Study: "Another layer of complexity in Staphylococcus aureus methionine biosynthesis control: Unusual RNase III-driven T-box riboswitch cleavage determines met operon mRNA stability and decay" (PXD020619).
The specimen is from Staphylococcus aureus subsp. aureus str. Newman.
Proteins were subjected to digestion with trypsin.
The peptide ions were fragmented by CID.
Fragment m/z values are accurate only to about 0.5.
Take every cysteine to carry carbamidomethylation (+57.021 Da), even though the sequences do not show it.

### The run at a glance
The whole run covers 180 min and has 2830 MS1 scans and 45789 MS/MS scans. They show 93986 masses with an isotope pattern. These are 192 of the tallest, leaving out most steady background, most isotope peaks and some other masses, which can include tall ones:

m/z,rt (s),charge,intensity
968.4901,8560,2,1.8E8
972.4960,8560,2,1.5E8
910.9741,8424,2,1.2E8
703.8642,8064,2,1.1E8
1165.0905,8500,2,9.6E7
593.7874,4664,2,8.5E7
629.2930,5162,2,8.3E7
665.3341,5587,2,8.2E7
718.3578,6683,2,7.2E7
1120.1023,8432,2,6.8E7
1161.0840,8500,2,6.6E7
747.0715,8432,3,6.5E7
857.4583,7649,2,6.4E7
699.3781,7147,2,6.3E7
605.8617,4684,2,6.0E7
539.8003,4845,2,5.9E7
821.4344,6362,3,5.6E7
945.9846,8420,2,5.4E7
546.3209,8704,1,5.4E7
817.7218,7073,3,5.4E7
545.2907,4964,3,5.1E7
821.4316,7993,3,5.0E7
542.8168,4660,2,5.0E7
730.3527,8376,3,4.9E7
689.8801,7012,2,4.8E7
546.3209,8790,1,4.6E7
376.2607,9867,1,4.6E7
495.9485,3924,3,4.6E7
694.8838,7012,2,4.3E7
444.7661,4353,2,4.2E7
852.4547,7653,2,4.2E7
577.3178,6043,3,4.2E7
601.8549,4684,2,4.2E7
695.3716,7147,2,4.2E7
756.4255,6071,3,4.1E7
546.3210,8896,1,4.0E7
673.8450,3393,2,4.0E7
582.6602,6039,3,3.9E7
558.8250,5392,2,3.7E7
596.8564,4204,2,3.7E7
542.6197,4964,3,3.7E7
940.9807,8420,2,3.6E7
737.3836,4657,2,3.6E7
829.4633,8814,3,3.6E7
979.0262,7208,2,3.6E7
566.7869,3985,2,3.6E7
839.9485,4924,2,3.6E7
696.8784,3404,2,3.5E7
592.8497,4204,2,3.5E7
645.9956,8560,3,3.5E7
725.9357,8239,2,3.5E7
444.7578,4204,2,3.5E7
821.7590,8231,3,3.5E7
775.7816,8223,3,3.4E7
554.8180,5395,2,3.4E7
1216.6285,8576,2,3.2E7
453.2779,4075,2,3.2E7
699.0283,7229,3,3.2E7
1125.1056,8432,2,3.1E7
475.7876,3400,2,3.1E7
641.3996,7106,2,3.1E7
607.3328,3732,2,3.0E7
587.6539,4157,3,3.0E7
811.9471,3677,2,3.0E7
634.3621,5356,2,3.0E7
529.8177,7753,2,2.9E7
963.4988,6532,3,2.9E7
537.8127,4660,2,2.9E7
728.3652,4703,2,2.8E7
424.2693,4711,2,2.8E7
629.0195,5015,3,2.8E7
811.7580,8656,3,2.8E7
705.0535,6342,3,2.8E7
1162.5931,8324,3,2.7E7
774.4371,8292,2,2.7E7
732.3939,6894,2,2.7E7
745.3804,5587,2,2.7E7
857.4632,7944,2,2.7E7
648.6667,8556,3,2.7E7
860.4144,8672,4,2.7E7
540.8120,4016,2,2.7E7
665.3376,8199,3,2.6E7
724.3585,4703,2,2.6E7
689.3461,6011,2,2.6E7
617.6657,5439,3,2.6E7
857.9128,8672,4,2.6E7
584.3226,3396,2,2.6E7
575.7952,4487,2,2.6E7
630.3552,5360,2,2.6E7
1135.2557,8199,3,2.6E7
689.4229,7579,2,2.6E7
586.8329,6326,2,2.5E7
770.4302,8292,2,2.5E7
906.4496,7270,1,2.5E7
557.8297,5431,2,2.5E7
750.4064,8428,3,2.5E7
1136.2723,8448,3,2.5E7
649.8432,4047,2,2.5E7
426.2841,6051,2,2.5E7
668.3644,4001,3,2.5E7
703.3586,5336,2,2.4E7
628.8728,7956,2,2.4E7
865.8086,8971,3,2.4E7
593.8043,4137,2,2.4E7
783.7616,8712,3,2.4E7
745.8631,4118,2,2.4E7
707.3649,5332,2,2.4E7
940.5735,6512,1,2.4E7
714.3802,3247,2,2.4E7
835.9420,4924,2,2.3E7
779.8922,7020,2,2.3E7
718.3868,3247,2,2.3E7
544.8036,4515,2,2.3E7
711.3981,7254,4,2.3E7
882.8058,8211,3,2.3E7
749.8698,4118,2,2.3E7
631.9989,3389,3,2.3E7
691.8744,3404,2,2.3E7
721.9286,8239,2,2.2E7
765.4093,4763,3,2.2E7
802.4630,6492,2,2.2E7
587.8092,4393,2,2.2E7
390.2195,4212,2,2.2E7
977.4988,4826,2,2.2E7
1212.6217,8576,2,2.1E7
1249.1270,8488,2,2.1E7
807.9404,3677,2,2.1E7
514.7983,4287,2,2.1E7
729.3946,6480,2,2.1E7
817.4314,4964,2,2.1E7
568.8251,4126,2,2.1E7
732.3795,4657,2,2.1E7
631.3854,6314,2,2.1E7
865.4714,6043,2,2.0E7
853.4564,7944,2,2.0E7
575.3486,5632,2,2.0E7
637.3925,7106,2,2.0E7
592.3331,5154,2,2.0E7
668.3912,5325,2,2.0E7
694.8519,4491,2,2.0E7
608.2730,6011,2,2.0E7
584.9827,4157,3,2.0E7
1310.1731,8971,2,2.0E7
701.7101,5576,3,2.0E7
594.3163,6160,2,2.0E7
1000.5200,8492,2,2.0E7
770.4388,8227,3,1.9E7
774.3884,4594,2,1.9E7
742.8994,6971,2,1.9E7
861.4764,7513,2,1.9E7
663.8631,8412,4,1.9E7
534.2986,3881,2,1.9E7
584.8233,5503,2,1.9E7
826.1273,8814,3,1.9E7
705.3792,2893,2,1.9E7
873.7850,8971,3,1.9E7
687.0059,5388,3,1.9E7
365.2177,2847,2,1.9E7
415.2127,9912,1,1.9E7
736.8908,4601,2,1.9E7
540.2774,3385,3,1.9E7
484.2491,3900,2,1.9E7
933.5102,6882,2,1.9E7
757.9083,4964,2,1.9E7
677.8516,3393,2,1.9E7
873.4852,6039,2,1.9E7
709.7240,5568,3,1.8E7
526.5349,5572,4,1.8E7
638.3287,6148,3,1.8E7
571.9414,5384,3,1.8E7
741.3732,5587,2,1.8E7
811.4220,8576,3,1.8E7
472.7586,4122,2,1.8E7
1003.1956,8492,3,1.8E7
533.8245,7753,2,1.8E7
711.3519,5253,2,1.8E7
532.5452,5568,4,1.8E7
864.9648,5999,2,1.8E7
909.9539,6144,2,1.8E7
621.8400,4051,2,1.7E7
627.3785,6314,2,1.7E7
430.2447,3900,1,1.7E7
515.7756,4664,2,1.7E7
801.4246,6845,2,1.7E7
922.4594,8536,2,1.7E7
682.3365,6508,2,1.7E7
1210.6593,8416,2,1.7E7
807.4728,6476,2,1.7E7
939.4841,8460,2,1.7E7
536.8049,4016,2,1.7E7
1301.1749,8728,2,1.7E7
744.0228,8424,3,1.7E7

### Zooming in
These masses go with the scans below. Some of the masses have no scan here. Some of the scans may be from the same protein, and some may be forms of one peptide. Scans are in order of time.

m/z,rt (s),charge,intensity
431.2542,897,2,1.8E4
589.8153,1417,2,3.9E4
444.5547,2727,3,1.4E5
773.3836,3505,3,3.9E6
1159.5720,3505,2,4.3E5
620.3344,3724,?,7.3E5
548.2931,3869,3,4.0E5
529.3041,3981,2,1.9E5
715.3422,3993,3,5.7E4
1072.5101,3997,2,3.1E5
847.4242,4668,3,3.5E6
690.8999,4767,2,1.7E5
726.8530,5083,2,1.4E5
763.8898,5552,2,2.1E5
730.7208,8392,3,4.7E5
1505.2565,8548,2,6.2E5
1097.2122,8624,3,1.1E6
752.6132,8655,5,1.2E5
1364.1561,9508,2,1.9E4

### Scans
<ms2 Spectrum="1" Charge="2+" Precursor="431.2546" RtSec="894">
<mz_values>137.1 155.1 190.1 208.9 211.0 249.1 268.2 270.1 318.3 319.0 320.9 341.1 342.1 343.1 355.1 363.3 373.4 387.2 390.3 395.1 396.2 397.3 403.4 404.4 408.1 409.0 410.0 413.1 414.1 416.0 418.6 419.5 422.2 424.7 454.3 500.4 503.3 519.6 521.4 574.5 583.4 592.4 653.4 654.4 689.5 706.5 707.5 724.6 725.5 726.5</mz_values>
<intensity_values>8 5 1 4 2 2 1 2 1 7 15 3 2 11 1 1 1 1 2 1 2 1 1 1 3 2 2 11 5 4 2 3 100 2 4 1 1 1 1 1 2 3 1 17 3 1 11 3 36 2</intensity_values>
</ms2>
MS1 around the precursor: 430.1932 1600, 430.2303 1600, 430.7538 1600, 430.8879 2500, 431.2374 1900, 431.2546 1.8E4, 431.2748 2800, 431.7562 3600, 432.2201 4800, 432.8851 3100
Fragment ions: 155.1 -> y1, 341.1 -> y3, 454.3 -> y4, 654.4 -> y6, 725.5 -> y7, 592.4 -> b6, 707.5 -> b7, 137.1 -> y1-H2O, 390.3 -> b4-H2O, 689.5 -> b7-H2O, 422.2 -> parent-H2O^2, 726.5 -> y7 isotope
Possible identities:
1. K(+8.01)AAELADK(+8.01) (very high)
From: Uncharacterized peptidase SAV1708 (SAV1708, Q99TF5)

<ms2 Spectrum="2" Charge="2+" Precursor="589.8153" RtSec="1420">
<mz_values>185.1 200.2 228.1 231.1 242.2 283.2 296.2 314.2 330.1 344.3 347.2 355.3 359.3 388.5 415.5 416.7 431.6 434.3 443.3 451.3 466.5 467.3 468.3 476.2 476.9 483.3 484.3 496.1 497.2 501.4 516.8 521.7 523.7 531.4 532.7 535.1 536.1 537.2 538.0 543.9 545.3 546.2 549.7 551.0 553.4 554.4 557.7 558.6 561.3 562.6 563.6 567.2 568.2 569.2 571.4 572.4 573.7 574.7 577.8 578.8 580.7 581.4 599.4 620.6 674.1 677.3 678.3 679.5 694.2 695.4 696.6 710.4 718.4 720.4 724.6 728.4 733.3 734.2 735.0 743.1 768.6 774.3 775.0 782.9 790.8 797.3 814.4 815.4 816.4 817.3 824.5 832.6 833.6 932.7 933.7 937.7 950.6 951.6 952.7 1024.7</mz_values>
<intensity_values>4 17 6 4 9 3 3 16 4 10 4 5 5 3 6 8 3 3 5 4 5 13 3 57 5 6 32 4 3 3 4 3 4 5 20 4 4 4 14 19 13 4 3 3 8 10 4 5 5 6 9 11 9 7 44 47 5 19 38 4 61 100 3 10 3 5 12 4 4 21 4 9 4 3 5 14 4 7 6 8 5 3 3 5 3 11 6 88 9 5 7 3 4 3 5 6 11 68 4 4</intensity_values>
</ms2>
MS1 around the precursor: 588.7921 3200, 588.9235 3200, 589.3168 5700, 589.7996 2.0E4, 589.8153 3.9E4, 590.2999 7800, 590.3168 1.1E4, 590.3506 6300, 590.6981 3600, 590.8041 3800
Fragment ions: 242.2 -> y2, 355.3 -> y3, 484.3 -> y4, 599.4 -> y5, 728.4 -> y6, 815.4 -> y7, 951.6 -> y8, 476.2 -> y8^2, 532.7 -> y9^2, 228.1 -> b2, 451.3 -> b4, 695.4 -> b6, 824.5 -> b7, 937.7 -> b8, 1024.7 -> b9, 710.4 -> y6-H2O, 797.3 -> y7-H2O, 347.2 -> b3-NH3, 434.3 -> b4-NH3, 677.3 -> b6-H2O, 678.3 -> b6-NH3, 200.2 -> a2, 467.3 -> y4-NH3 or y8-H2O^2, 580.7 -> parent-H2O^2, 679.5 -> b6-NH3 isotope, 696.6 -> b6 isotope, 816.4 -> y7 isotope, 952.7 -> y8 isotope
Possible identities:
1. NIK(+8.01)SEDEISK(+8.01) (very high)
From: Uncharacterized peptidase SAV1708 (SAV1708, Q99TF5)

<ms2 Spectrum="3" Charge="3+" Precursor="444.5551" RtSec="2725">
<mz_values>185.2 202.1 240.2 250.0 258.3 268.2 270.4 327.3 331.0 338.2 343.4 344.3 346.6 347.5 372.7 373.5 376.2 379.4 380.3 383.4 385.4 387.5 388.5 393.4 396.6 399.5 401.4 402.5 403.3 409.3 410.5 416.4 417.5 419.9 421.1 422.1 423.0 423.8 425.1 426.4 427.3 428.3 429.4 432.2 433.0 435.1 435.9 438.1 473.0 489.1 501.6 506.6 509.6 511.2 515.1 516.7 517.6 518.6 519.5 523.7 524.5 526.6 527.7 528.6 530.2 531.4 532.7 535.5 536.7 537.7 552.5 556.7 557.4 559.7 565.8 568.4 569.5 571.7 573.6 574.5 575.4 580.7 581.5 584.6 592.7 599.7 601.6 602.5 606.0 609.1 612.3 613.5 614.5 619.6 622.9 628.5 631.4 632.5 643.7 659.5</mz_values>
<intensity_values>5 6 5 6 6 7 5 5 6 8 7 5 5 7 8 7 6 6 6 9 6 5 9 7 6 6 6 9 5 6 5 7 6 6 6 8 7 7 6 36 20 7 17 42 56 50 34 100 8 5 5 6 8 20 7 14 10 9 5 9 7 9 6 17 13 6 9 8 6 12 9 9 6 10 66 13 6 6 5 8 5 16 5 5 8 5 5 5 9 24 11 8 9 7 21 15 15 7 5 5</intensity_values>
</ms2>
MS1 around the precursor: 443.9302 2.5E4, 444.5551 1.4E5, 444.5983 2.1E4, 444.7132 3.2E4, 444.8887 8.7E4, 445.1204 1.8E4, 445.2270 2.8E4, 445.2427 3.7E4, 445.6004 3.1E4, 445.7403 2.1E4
Fragment ions: 268.2 -> y2, 511.2 -> y4, 612.3 -> y5, 530.2 -> y8^2, 565.8 -> y9^2, 622.9 -> y10^2, 202.1 -> b2, 532.7 -> b9^2
Possible identities:
1. SNAHYFTNEIK(+8.01) (very high)
From: tRNA(Met) cytidine acetate ligase (tmcAL, Q99UX8)

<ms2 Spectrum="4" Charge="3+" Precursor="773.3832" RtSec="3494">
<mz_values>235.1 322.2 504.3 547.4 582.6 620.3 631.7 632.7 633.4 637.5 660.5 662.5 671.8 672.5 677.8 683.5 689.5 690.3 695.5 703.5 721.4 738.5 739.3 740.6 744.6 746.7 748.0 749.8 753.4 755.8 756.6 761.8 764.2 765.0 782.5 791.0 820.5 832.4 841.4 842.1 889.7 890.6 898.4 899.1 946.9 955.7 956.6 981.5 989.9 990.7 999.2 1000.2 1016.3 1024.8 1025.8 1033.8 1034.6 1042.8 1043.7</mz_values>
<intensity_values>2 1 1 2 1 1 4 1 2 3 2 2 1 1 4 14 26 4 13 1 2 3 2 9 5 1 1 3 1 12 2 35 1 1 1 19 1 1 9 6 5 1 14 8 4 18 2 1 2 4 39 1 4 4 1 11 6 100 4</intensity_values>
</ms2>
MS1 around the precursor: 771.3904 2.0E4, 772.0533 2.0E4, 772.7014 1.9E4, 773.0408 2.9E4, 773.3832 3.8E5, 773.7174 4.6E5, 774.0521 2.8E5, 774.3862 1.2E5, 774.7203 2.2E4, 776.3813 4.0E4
Fragment ions: 662.5 -> y5, 761.8 -> y6, 740.6 -> y13^2, 791.0 -> y14^2, 841.4 -> y15^2, 898.4 -> y16^2, 955.7 -> y17^2, 999.2 -> y18^2, 1042.8 -> y19^2, 695.5 -> y19^3, 1033.8 -> y19-H2O^2, 689.5 -> y19-H2O^3 or y12^2
Possible identities:
1. SFSSNNTTTNTSSNNVDILK(+8.01)R(+10.01) (very high)
From: Cell cycle protein GpsB (gpsB, A6QGZ6)

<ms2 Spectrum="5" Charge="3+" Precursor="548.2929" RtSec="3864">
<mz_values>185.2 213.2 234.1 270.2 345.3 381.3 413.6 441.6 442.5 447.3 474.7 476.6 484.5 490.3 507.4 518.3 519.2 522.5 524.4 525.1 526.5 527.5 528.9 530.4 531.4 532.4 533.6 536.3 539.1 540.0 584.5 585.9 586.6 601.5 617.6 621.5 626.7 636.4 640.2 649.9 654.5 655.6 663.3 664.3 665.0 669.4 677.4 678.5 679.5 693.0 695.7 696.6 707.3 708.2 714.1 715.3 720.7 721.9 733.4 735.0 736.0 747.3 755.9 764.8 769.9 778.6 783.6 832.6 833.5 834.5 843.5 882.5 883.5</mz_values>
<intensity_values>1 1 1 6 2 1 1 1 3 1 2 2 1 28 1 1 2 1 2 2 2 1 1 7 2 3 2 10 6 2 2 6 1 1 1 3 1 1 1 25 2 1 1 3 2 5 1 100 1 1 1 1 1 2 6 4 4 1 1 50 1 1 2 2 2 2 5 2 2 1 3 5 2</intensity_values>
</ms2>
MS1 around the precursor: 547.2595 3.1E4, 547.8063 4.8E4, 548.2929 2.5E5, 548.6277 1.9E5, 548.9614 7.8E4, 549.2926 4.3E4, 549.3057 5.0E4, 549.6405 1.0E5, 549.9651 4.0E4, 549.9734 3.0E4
Fragment ions: 442.5 -> y7^2, 585.9 -> y10^2, 621.5 -> y11^2, 649.9 -> y12^2, 678.5 -> y13^2, 735.0 -> y14^2, 490.3 -> y14^3, 778.6 -> y15^2, 270.2 -> b3-H2O
Possible identities:
1. SSIGGAATDLHDHLIK(+8.01) (very high)
From: Haloacid dehalogenase-like hydrolase (NWMN_2221, A0A0H3KIF3)

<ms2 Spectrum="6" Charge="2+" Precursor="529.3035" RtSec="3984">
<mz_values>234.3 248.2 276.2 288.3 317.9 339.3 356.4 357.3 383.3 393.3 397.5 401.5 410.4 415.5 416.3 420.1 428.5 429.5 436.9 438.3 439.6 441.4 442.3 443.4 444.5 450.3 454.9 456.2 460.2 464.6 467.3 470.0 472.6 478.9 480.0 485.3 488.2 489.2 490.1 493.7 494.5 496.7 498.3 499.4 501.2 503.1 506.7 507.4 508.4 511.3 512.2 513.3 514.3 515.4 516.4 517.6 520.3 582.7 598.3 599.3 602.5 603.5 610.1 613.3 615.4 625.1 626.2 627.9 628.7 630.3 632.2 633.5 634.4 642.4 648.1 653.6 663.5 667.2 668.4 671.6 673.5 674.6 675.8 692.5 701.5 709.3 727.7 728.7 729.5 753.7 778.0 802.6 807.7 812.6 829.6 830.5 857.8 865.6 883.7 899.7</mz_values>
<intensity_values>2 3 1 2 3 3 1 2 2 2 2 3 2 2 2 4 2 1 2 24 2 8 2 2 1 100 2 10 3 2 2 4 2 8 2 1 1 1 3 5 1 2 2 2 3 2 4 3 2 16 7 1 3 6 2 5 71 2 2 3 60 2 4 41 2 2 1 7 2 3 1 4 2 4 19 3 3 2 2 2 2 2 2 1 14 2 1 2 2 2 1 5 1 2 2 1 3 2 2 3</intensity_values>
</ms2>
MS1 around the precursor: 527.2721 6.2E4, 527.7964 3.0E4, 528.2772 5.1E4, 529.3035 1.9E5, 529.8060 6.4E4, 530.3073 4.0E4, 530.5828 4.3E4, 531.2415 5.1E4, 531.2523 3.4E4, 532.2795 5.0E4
Fragment ions: 288.3 -> y2, 401.5 -> y3, 515.4 -> y4, 602.5 -> y5, 701.5 -> y6, 802.6 -> y7, 899.7 -> y8, 450.3 -> y8^2, 357.3 -> b4, 456.2 -> b5, 383.3 -> y3-H2O, 498.3 -> y4-NH3, 441.4 -> y8-H2O^2, 339.3 -> b4-H2O, 438.3 -> b5-H2O, 520.3 -> parent-H2O^2, 516.4 -> y4 isotope, 603.5 -> y5 isotope
Possible identities:
1. TGPTVSNLLR (very high)
From: MarR family regulatory protein (NWMN_0326, A0A0H3K662)

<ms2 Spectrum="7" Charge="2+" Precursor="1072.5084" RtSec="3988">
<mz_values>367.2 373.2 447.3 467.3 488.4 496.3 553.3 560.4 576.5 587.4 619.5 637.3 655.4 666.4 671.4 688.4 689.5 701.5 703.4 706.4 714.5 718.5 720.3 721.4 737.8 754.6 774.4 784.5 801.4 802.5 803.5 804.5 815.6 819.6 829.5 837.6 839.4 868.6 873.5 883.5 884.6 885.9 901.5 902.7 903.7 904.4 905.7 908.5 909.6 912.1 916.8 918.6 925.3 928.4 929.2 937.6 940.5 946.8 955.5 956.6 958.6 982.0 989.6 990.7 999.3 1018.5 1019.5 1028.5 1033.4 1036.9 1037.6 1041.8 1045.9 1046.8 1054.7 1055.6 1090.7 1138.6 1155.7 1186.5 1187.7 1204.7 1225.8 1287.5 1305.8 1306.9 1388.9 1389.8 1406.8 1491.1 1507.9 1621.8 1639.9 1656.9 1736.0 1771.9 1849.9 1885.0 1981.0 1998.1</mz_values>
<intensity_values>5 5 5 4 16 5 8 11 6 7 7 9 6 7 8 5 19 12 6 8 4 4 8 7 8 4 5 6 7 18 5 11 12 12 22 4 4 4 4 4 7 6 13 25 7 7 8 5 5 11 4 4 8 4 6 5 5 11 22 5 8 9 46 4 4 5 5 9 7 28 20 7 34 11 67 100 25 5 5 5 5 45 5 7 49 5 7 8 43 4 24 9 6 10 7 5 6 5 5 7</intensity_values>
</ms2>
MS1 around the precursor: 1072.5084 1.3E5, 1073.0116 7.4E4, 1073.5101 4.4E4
Against scan 4, this peptide measures about 174.13 Da lighter. Shifted by that mass, divided by the ion's charge: that scan's y5 to 488.4 (y4 here), y6 to 587.4 (y5 here), y15^2 to 754.6 (y14^2 here), y17^2 to 868.6 (y16^2 here), y18^2 to 912.1 (y17^2 here).
Fragment ions: 488.4 -> y4, 587.4 -> y5, 701.5 -> y6, 815.6 -> y7, 902.7 -> y8, 989.6 -> y9, 1090.7 -> y10, 1204.7 -> y11, 1305.8 -> y12, 1406.8 -> y13, 1507.9 -> y14, 754.6 -> y14^2, 1621.8 -> y15, 1736.0 -> y16, 868.6 -> y16^2, 912.1 -> y17^2, 955.5 -> y18^2, 637.3 -> b6, 839.4 -> b8, 940.5 -> b9, 1155.7 -> b11, 1656.9 -> b16, 1771.9 -> b17, 1885.0 -> b18, 1998.1 -> b19, 884.6 -> y8-H2O, 1388.9 -> y13-H2O, 1389.8 -> y13-NH3, 802.5 -> y15-H2O^2, 619.5 -> b6-H2O, 720.3 -> b7-H2O, 1037.6 -> b10-NH3, 1138.6 -> b11-NH3, 1981.0 -> b19-NH3, 903.7 -> y8 isotope, 990.7 -> y9 isotope, 1306.9 -> y12 isotope
Possible identities:
1. SFSSNNTTTNTSSNNVDILK (very high)
From: Cell cycle protein GpsB (gpsB, A6QGZ6)

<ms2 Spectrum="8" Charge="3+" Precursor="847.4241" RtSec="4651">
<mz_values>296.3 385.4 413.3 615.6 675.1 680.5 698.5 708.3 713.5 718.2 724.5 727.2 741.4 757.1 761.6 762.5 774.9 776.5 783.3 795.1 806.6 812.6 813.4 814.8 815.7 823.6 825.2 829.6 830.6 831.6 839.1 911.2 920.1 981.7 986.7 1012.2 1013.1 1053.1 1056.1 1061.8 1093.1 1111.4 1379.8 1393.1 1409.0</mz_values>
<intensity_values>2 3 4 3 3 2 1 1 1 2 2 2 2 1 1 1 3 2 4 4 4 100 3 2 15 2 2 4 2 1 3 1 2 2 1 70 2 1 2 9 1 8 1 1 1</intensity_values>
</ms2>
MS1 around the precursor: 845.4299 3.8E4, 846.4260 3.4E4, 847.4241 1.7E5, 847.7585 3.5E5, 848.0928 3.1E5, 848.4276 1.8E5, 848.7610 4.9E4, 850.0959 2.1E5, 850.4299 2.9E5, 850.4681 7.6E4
Fragment ions: nothing assigned
Possible identities: unidentified

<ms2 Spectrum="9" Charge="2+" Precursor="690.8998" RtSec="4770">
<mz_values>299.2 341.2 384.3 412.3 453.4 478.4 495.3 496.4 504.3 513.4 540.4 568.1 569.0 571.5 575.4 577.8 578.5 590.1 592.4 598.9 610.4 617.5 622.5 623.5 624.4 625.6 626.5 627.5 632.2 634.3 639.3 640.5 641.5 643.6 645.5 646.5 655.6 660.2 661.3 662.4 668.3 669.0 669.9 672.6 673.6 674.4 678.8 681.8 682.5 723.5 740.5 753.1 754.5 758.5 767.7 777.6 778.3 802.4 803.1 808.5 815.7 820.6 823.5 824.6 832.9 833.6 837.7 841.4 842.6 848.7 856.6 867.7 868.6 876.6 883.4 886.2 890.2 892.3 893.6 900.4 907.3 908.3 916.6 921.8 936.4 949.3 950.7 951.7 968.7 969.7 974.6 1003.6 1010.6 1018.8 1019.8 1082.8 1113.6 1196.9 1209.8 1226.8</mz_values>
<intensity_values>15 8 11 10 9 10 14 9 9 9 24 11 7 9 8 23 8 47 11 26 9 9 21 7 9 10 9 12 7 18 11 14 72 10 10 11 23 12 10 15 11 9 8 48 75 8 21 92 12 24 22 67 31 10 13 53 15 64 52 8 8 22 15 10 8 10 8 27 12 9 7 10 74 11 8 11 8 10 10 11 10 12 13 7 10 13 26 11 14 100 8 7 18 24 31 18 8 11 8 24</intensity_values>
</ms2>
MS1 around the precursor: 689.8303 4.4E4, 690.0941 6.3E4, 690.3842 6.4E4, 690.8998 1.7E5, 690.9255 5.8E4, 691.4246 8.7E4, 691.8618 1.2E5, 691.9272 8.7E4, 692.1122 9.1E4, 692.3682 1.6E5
Fragment ions: 453.4 -> y4, 540.4 -> y5, 641.5 -> y6, 754.5 -> y7, 868.6 -> y8, 969.7 -> y9, 1082.8 -> y10, 1196.9 -> y11, 598.9 -> y11^2, 299.2 -> b3, 412.3 -> b4, 513.4 -> b5, 627.5 -> b6, 740.5 -> b7, 1113.6 -> b11, 1226.8 -> b12, 624.4 -> y6-NH3, 495.3 -> b5-H2O, 610.4 -> b6-NH3, 723.5 -> b7-NH3, 384.3 -> a4, 681.8 -> parent-H2O^2
Possible identities:
1. IANLTNLTSNAIK(+8.01) (very high)
From: RES domain-containing protein (QU38_14800, A0AA40MG34)

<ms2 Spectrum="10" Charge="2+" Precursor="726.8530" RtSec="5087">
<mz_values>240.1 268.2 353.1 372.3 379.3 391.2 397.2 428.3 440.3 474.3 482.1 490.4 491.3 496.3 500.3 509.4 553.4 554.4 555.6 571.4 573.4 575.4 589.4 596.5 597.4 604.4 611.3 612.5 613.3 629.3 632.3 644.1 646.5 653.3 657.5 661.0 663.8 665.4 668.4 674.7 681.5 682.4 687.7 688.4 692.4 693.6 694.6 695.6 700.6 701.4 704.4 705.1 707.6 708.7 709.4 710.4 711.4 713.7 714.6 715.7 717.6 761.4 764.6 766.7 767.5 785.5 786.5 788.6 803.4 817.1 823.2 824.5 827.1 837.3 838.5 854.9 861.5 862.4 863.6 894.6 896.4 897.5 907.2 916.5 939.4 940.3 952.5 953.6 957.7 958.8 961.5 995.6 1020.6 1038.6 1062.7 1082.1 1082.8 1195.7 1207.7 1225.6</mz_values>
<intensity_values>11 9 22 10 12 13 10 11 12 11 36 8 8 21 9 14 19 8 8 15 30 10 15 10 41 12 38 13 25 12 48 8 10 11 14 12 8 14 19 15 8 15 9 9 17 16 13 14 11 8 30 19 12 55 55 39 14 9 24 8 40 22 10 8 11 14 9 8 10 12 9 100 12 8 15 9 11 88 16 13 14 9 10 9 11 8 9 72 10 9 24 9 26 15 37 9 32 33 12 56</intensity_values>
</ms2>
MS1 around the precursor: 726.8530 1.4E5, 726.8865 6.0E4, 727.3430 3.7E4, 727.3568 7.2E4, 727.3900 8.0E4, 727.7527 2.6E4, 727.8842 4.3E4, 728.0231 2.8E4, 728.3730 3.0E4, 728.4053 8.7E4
Fragment ions: 428.3 -> y3, 575.4 -> y4, 632.3 -> y5, 761.4 -> y6, 862.4 -> y7, 961.5 -> y8, 1062.7 -> y9, 1225.6 -> y10, 613.3 -> y10^2, 391.2 -> b3, 692.4 -> b6, 474.3 -> b4-H2O, 573.4 -> b5-H2O, 803.4 -> b7-H2O, 861.5 -> b8-NH3, 717.6 -> parent-H2O^2, 863.6 -> y7 isotope
Possible identities:
1. NIYTVTEGFENR(+10.01) (very high)
From: tRNA(Met) cytidine acetate ligase (tmcAL, Q99UX8)

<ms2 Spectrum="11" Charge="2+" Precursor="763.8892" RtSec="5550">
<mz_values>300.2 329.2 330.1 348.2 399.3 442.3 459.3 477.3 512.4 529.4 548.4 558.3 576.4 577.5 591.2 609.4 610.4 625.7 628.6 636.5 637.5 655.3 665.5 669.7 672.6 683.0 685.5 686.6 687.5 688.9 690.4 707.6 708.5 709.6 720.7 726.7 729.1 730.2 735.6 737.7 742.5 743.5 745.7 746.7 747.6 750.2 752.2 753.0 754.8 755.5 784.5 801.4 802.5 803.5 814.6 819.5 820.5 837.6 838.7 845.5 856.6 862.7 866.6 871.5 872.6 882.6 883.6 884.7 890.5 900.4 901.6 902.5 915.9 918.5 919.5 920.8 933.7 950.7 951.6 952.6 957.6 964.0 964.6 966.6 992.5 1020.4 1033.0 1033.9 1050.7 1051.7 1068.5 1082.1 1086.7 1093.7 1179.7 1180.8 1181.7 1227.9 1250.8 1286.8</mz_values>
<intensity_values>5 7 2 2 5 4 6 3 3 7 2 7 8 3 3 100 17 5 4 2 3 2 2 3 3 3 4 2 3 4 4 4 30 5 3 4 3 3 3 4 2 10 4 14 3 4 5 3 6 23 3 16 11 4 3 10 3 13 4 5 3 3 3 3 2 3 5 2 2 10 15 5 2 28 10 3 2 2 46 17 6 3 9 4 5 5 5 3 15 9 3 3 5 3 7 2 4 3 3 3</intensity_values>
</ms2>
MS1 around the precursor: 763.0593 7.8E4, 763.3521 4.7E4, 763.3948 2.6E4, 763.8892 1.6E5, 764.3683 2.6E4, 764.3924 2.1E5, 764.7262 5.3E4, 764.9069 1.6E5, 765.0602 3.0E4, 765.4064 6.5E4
Fragment ions: 300.2 -> y2, 399.3 -> y3, 512.4 -> y4, 609.4 -> y5, 708.5 -> y6, 837.6 -> y7, 951.6 -> y8, 1050.7 -> y9, 1179.7 -> y10, 1250.8 -> y11, 348.2 -> b3, 477.3 -> b4, 576.4 -> b5, 690.4 -> b6, 819.5 -> b7, 918.5 -> b8, 1227.9 -> b11, 933.7 -> y8-H2O, 459.3 -> b4-H2O, 558.3 -> b5-H2O, 801.4 -> b7-H2O, 900.4 -> b8-H2O, 901.6 -> b8-NH3, 548.4 -> a5, 577.5 -> b5 isotope, 610.4 -> y5 isotope, 709.6 -> y6 isotope, 838.7 -> y7 isotope, 902.5 -> b8-NH3 isotope, 919.5 -> b8 isotope, 952.6 -> y8 isotope, 1051.7 -> y9 isotope, 1180.8 -> y10 isotope
Possible identities:
1. EFAEVNEVPIVDR(+10.01) (very high)
From: tRNA 5-hydroxyuridine methyltransferase (trmR, A0A0H3K8U9)

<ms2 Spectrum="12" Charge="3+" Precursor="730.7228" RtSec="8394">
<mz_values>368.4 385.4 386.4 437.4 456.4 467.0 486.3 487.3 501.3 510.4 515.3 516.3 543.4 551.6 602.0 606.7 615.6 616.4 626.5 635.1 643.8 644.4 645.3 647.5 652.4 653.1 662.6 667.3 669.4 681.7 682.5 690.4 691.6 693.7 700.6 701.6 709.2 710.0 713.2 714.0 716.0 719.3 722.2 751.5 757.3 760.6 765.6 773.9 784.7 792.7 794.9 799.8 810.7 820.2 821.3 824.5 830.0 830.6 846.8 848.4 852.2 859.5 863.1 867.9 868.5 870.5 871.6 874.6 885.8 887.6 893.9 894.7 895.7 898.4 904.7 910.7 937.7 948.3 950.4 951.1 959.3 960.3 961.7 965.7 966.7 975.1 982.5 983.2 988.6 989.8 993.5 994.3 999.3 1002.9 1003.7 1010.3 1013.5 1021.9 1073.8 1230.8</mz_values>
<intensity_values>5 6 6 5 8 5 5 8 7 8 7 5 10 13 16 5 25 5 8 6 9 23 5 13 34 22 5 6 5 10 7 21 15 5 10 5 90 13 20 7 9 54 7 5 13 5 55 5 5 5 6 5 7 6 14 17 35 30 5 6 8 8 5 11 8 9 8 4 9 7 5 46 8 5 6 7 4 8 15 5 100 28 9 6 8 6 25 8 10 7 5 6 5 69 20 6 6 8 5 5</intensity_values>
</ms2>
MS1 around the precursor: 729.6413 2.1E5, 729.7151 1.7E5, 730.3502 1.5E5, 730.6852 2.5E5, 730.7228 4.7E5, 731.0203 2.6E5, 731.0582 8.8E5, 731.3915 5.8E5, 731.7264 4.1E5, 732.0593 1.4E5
Fragment ions: 510.4 -> y4, 647.5 -> y5, 760.6 -> y6, 988.6 -> y8, 551.6 -> y9^2, 652.4 -> y11^2, 709.2 -> y12^2, 765.6 -> y13^2, 830.0 -> y14^2, 894.7 -> y15^2, 959.3 -> y16^2, 1002.9 -> y17^2, 716.0 -> b12^2, 961.7 -> b16^2, 602.0 -> y10^2 or b10^2, 989.8 -> y8 isotope
Possible identities:
1. WSEEELLTTIDLLHLQNK(+8.01) (very high)
From: Uncharacterized protein (NCTC13131_01211, A0A8S1I6G1)

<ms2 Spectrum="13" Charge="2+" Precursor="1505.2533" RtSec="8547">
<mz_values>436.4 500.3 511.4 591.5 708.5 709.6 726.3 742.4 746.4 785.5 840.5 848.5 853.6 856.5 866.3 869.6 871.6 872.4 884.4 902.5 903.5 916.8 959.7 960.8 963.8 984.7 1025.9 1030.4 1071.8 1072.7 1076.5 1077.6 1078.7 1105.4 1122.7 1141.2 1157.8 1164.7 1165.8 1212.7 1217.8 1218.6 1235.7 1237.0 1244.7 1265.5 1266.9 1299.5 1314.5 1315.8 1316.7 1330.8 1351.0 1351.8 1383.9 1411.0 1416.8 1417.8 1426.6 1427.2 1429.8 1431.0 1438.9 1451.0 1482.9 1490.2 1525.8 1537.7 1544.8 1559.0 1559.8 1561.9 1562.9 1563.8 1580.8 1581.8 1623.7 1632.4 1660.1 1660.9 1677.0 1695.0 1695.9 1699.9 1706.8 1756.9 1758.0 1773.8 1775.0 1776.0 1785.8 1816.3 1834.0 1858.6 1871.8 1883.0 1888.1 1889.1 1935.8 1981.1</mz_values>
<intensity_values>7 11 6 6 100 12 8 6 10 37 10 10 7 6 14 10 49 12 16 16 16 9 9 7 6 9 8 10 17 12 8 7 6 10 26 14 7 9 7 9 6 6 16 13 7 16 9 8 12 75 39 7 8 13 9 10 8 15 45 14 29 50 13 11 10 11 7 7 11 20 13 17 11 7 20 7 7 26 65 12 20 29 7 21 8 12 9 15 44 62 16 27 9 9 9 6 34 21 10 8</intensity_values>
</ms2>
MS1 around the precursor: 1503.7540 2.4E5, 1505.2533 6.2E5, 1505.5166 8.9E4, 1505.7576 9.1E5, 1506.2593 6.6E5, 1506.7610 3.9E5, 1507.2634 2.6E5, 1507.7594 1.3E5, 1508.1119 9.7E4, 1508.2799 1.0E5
Fragment ions: 708.5 -> y6, 871.6 -> y7, 984.7 -> y8, 1071.8 -> y9, 1315.8 -> y11, 1429.8 -> y12, 1559.0 -> y13, 1660.1 -> y14, 1775.0 -> y15, 1888.1 -> y16, 1426.6 -> y25^2, 902.5 -> b9, 959.7 -> b10, 1122.7 -> b11, 1235.7 -> b12, 1351.0 -> b13, 1580.8 -> b15, 1695.0 -> b16, 853.6 -> y7-H2O, 1244.7 -> y22-H2O^2, 785.5 -> b8-H2O, 884.4 -> b9-H2O, 1217.8 -> b12-H2O, 1773.8 -> b17-H2O, 709.6 -> y6 isotope, 872.4 -> y7 isotope, 960.8 -> b10 isotope, 1072.7 -> y9 isotope, 1316.7 -> y11 isotope, 1581.8 -> b15 isotope, 1660.9 -> y14 isotope, 1695.9 -> b16 isotope, 1889.1 -> y16 isotope
Possible identities:
1. ASPFTGEIVGYLDTENPFSLYPQTINK(+8.01) (very high)
From: Uncharacterized peptidase SAV1708 (SAV1708, Q99TF5)

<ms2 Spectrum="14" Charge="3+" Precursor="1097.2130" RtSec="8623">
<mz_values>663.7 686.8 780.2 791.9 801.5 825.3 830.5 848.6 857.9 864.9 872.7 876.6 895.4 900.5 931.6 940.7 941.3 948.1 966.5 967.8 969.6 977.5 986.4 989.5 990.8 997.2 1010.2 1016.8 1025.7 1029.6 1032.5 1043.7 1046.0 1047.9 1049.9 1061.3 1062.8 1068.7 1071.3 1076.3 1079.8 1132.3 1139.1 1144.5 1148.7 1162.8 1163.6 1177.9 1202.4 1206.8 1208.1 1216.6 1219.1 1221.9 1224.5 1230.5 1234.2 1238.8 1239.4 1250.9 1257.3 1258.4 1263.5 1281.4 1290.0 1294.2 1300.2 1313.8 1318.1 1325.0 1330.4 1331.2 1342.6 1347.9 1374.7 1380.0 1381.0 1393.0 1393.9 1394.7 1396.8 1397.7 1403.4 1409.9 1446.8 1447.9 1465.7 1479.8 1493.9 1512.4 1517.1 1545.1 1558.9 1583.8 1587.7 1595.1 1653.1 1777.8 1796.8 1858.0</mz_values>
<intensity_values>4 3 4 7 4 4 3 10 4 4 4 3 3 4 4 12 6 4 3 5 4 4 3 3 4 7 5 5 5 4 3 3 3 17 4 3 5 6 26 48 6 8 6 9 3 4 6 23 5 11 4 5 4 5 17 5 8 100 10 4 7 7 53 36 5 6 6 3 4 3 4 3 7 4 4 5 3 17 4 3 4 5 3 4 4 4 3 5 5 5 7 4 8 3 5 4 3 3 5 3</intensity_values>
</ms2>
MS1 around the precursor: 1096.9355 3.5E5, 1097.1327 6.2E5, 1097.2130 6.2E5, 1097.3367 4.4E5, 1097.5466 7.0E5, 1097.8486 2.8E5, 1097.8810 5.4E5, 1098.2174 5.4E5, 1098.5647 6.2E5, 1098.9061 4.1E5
Fragment ions: 969.6 -> y7, 1393.0 -> y11, 1493.9 -> y12, 1076.3 -> y18^2, 1239.4 -> y21^2, 1396.8 -> b13, 848.6 -> b15^2, 1796.8 -> b16, 940.7 -> b17-H2O^2 or b8, 1393.9 -> y11 isotope
Possible identities:
1. IIDELNNQQADAAWITTPLNVYYFTGYR (high)
From: Uncharacterized peptidase SAV1708 (SAV1708, Q99TF5)

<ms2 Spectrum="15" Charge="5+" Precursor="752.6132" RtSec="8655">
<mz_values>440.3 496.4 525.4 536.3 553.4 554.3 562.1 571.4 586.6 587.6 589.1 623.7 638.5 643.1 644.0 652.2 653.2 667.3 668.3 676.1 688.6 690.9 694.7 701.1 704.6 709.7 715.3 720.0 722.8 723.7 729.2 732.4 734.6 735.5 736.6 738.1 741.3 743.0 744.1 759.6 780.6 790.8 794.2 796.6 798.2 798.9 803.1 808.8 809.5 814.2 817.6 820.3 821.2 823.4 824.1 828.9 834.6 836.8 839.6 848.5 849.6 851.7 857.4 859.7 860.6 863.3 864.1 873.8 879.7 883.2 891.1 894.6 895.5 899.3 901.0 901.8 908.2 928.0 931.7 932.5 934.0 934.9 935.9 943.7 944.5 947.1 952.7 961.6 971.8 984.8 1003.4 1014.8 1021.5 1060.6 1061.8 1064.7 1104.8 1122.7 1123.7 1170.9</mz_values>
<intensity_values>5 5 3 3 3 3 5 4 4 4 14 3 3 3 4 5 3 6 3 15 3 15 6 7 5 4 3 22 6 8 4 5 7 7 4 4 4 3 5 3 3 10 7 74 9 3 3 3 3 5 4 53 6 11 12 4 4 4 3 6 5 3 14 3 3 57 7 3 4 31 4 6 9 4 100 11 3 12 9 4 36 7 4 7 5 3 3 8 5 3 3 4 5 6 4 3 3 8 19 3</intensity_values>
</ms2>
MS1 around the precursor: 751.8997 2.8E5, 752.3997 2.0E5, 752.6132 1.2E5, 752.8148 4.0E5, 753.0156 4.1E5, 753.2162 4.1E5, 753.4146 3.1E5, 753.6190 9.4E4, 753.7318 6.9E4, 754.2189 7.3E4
Fragment ions: 496.4 -> y4, 796.6 -> y22^3, 863.3 -> y24^3, 901.0 -> y25^3, 571.4 -> b5, 848.5 -> b7, 1060.6 -> b9, 820.3 -> y23^3 or a7, 1061.8 -> b9 isotope
Possible identities:
1. EAQEIYNIVLEAETSAIQAIKPGIPLKDIDHIAR (high)
From: Uncharacterized peptidase SAV1708 (SAV1708, Q99TF5)

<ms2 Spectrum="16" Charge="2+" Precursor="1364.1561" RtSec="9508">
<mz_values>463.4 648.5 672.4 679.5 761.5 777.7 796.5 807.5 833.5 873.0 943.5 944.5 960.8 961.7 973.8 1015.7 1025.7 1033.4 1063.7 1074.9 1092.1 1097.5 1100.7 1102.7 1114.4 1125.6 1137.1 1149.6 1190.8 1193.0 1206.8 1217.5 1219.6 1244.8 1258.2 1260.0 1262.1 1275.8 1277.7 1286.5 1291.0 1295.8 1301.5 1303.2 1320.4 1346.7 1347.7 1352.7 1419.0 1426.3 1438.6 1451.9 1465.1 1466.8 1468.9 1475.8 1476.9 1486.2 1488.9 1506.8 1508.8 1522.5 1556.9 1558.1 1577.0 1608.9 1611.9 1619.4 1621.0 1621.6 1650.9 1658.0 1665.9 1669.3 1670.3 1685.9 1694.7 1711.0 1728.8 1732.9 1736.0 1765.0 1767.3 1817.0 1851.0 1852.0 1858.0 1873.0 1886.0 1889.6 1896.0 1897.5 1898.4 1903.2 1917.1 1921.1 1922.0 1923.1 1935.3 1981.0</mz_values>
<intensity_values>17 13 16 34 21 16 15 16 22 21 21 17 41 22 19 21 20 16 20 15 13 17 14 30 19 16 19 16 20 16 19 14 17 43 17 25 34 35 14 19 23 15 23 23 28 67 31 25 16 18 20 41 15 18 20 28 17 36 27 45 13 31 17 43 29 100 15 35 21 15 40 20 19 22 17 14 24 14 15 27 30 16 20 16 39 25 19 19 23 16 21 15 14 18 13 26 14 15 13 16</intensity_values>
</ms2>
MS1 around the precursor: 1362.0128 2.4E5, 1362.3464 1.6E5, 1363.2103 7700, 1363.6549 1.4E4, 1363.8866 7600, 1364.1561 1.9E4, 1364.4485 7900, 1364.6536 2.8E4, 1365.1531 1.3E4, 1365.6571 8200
Fragment ions: nothing assigned
Possible identities: unidentified

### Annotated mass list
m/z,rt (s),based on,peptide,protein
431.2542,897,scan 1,K(+8.01)AAELADK(+8.01),SAV1708
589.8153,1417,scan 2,NIK(+8.01)SEDEISK(+8.01),SAV1708
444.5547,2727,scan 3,SNAHYFTNEIK(+8.01),tmcAL
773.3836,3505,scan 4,SFSSNNTTTNTSSNNVDILK(+8.01)R(+10.01),gpsB
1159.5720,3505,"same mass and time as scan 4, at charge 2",SFSSNNTTTNTSSNNVDILK(+8.01)R(+10.01),gpsB
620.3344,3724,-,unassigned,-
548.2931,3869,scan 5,SSIGGAATDLHDHLIK(+8.01),Haloacid dehalogenase-like hydrolase (A0A0H3KIF3)
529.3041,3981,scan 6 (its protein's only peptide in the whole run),TGPTVSNLLR,MarR family regulatory protein (A0A0H3K662) (rests on one peptide)
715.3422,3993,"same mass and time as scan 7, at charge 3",SFSSNNTTTNTSSNNVDILK,gpsB
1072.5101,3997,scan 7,SFSSNNTTTNTSSNNVDILK,gpsB
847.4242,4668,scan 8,unassigned,-
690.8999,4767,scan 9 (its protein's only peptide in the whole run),IANLTNLTSNAIK(+8.01),RES domain-containing protein (A0AA40MG34) (rests on one peptide)
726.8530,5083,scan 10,NIYTVTEGFENR(+10.01),tmcAL
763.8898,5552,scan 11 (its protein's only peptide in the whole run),EFAEVNEVPIVDR(+10.01),trmR (rests on one peptide)
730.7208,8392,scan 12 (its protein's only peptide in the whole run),WSEEELLTTIDLLHLQNK(+8.01),Uncharacterized protein (A0A8S1I6G1) (rests on one peptide)
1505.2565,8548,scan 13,ASPFTGEIVGYLDTENPFSLYPQTINK(+8.01),SAV1708
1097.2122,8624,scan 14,IIDELNNQQADAAWITTPLNVYYFTGYR,SAV1708
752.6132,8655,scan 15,EAQEIYNIVLEAETSAIQAIKPGIPLKDIDHIAR,SAV1708
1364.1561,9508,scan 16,unassigned,-

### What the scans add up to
- Scans 1, 2, 13, 14 and 15: 5 peptides of Uncharacterized peptidase SAV1708 (SAV1708, Q99TF5). These scans cover residues 7-34, 66-92, 129-138, 141-148 and 239-272 of its 351 residues.
- Scans 3 and 10: 2 peptides of tRNA(Met) cytidine acetate ligase (tmcAL, Q99UX8). These scans cover residues 250-261 and 344-354 of its 379 residues.
- Scans 4 and 7: 2 peptides of Cell cycle protein GpsB (gpsB, A6QGZ6). These scans cover residues 83-103 of its 114 residues.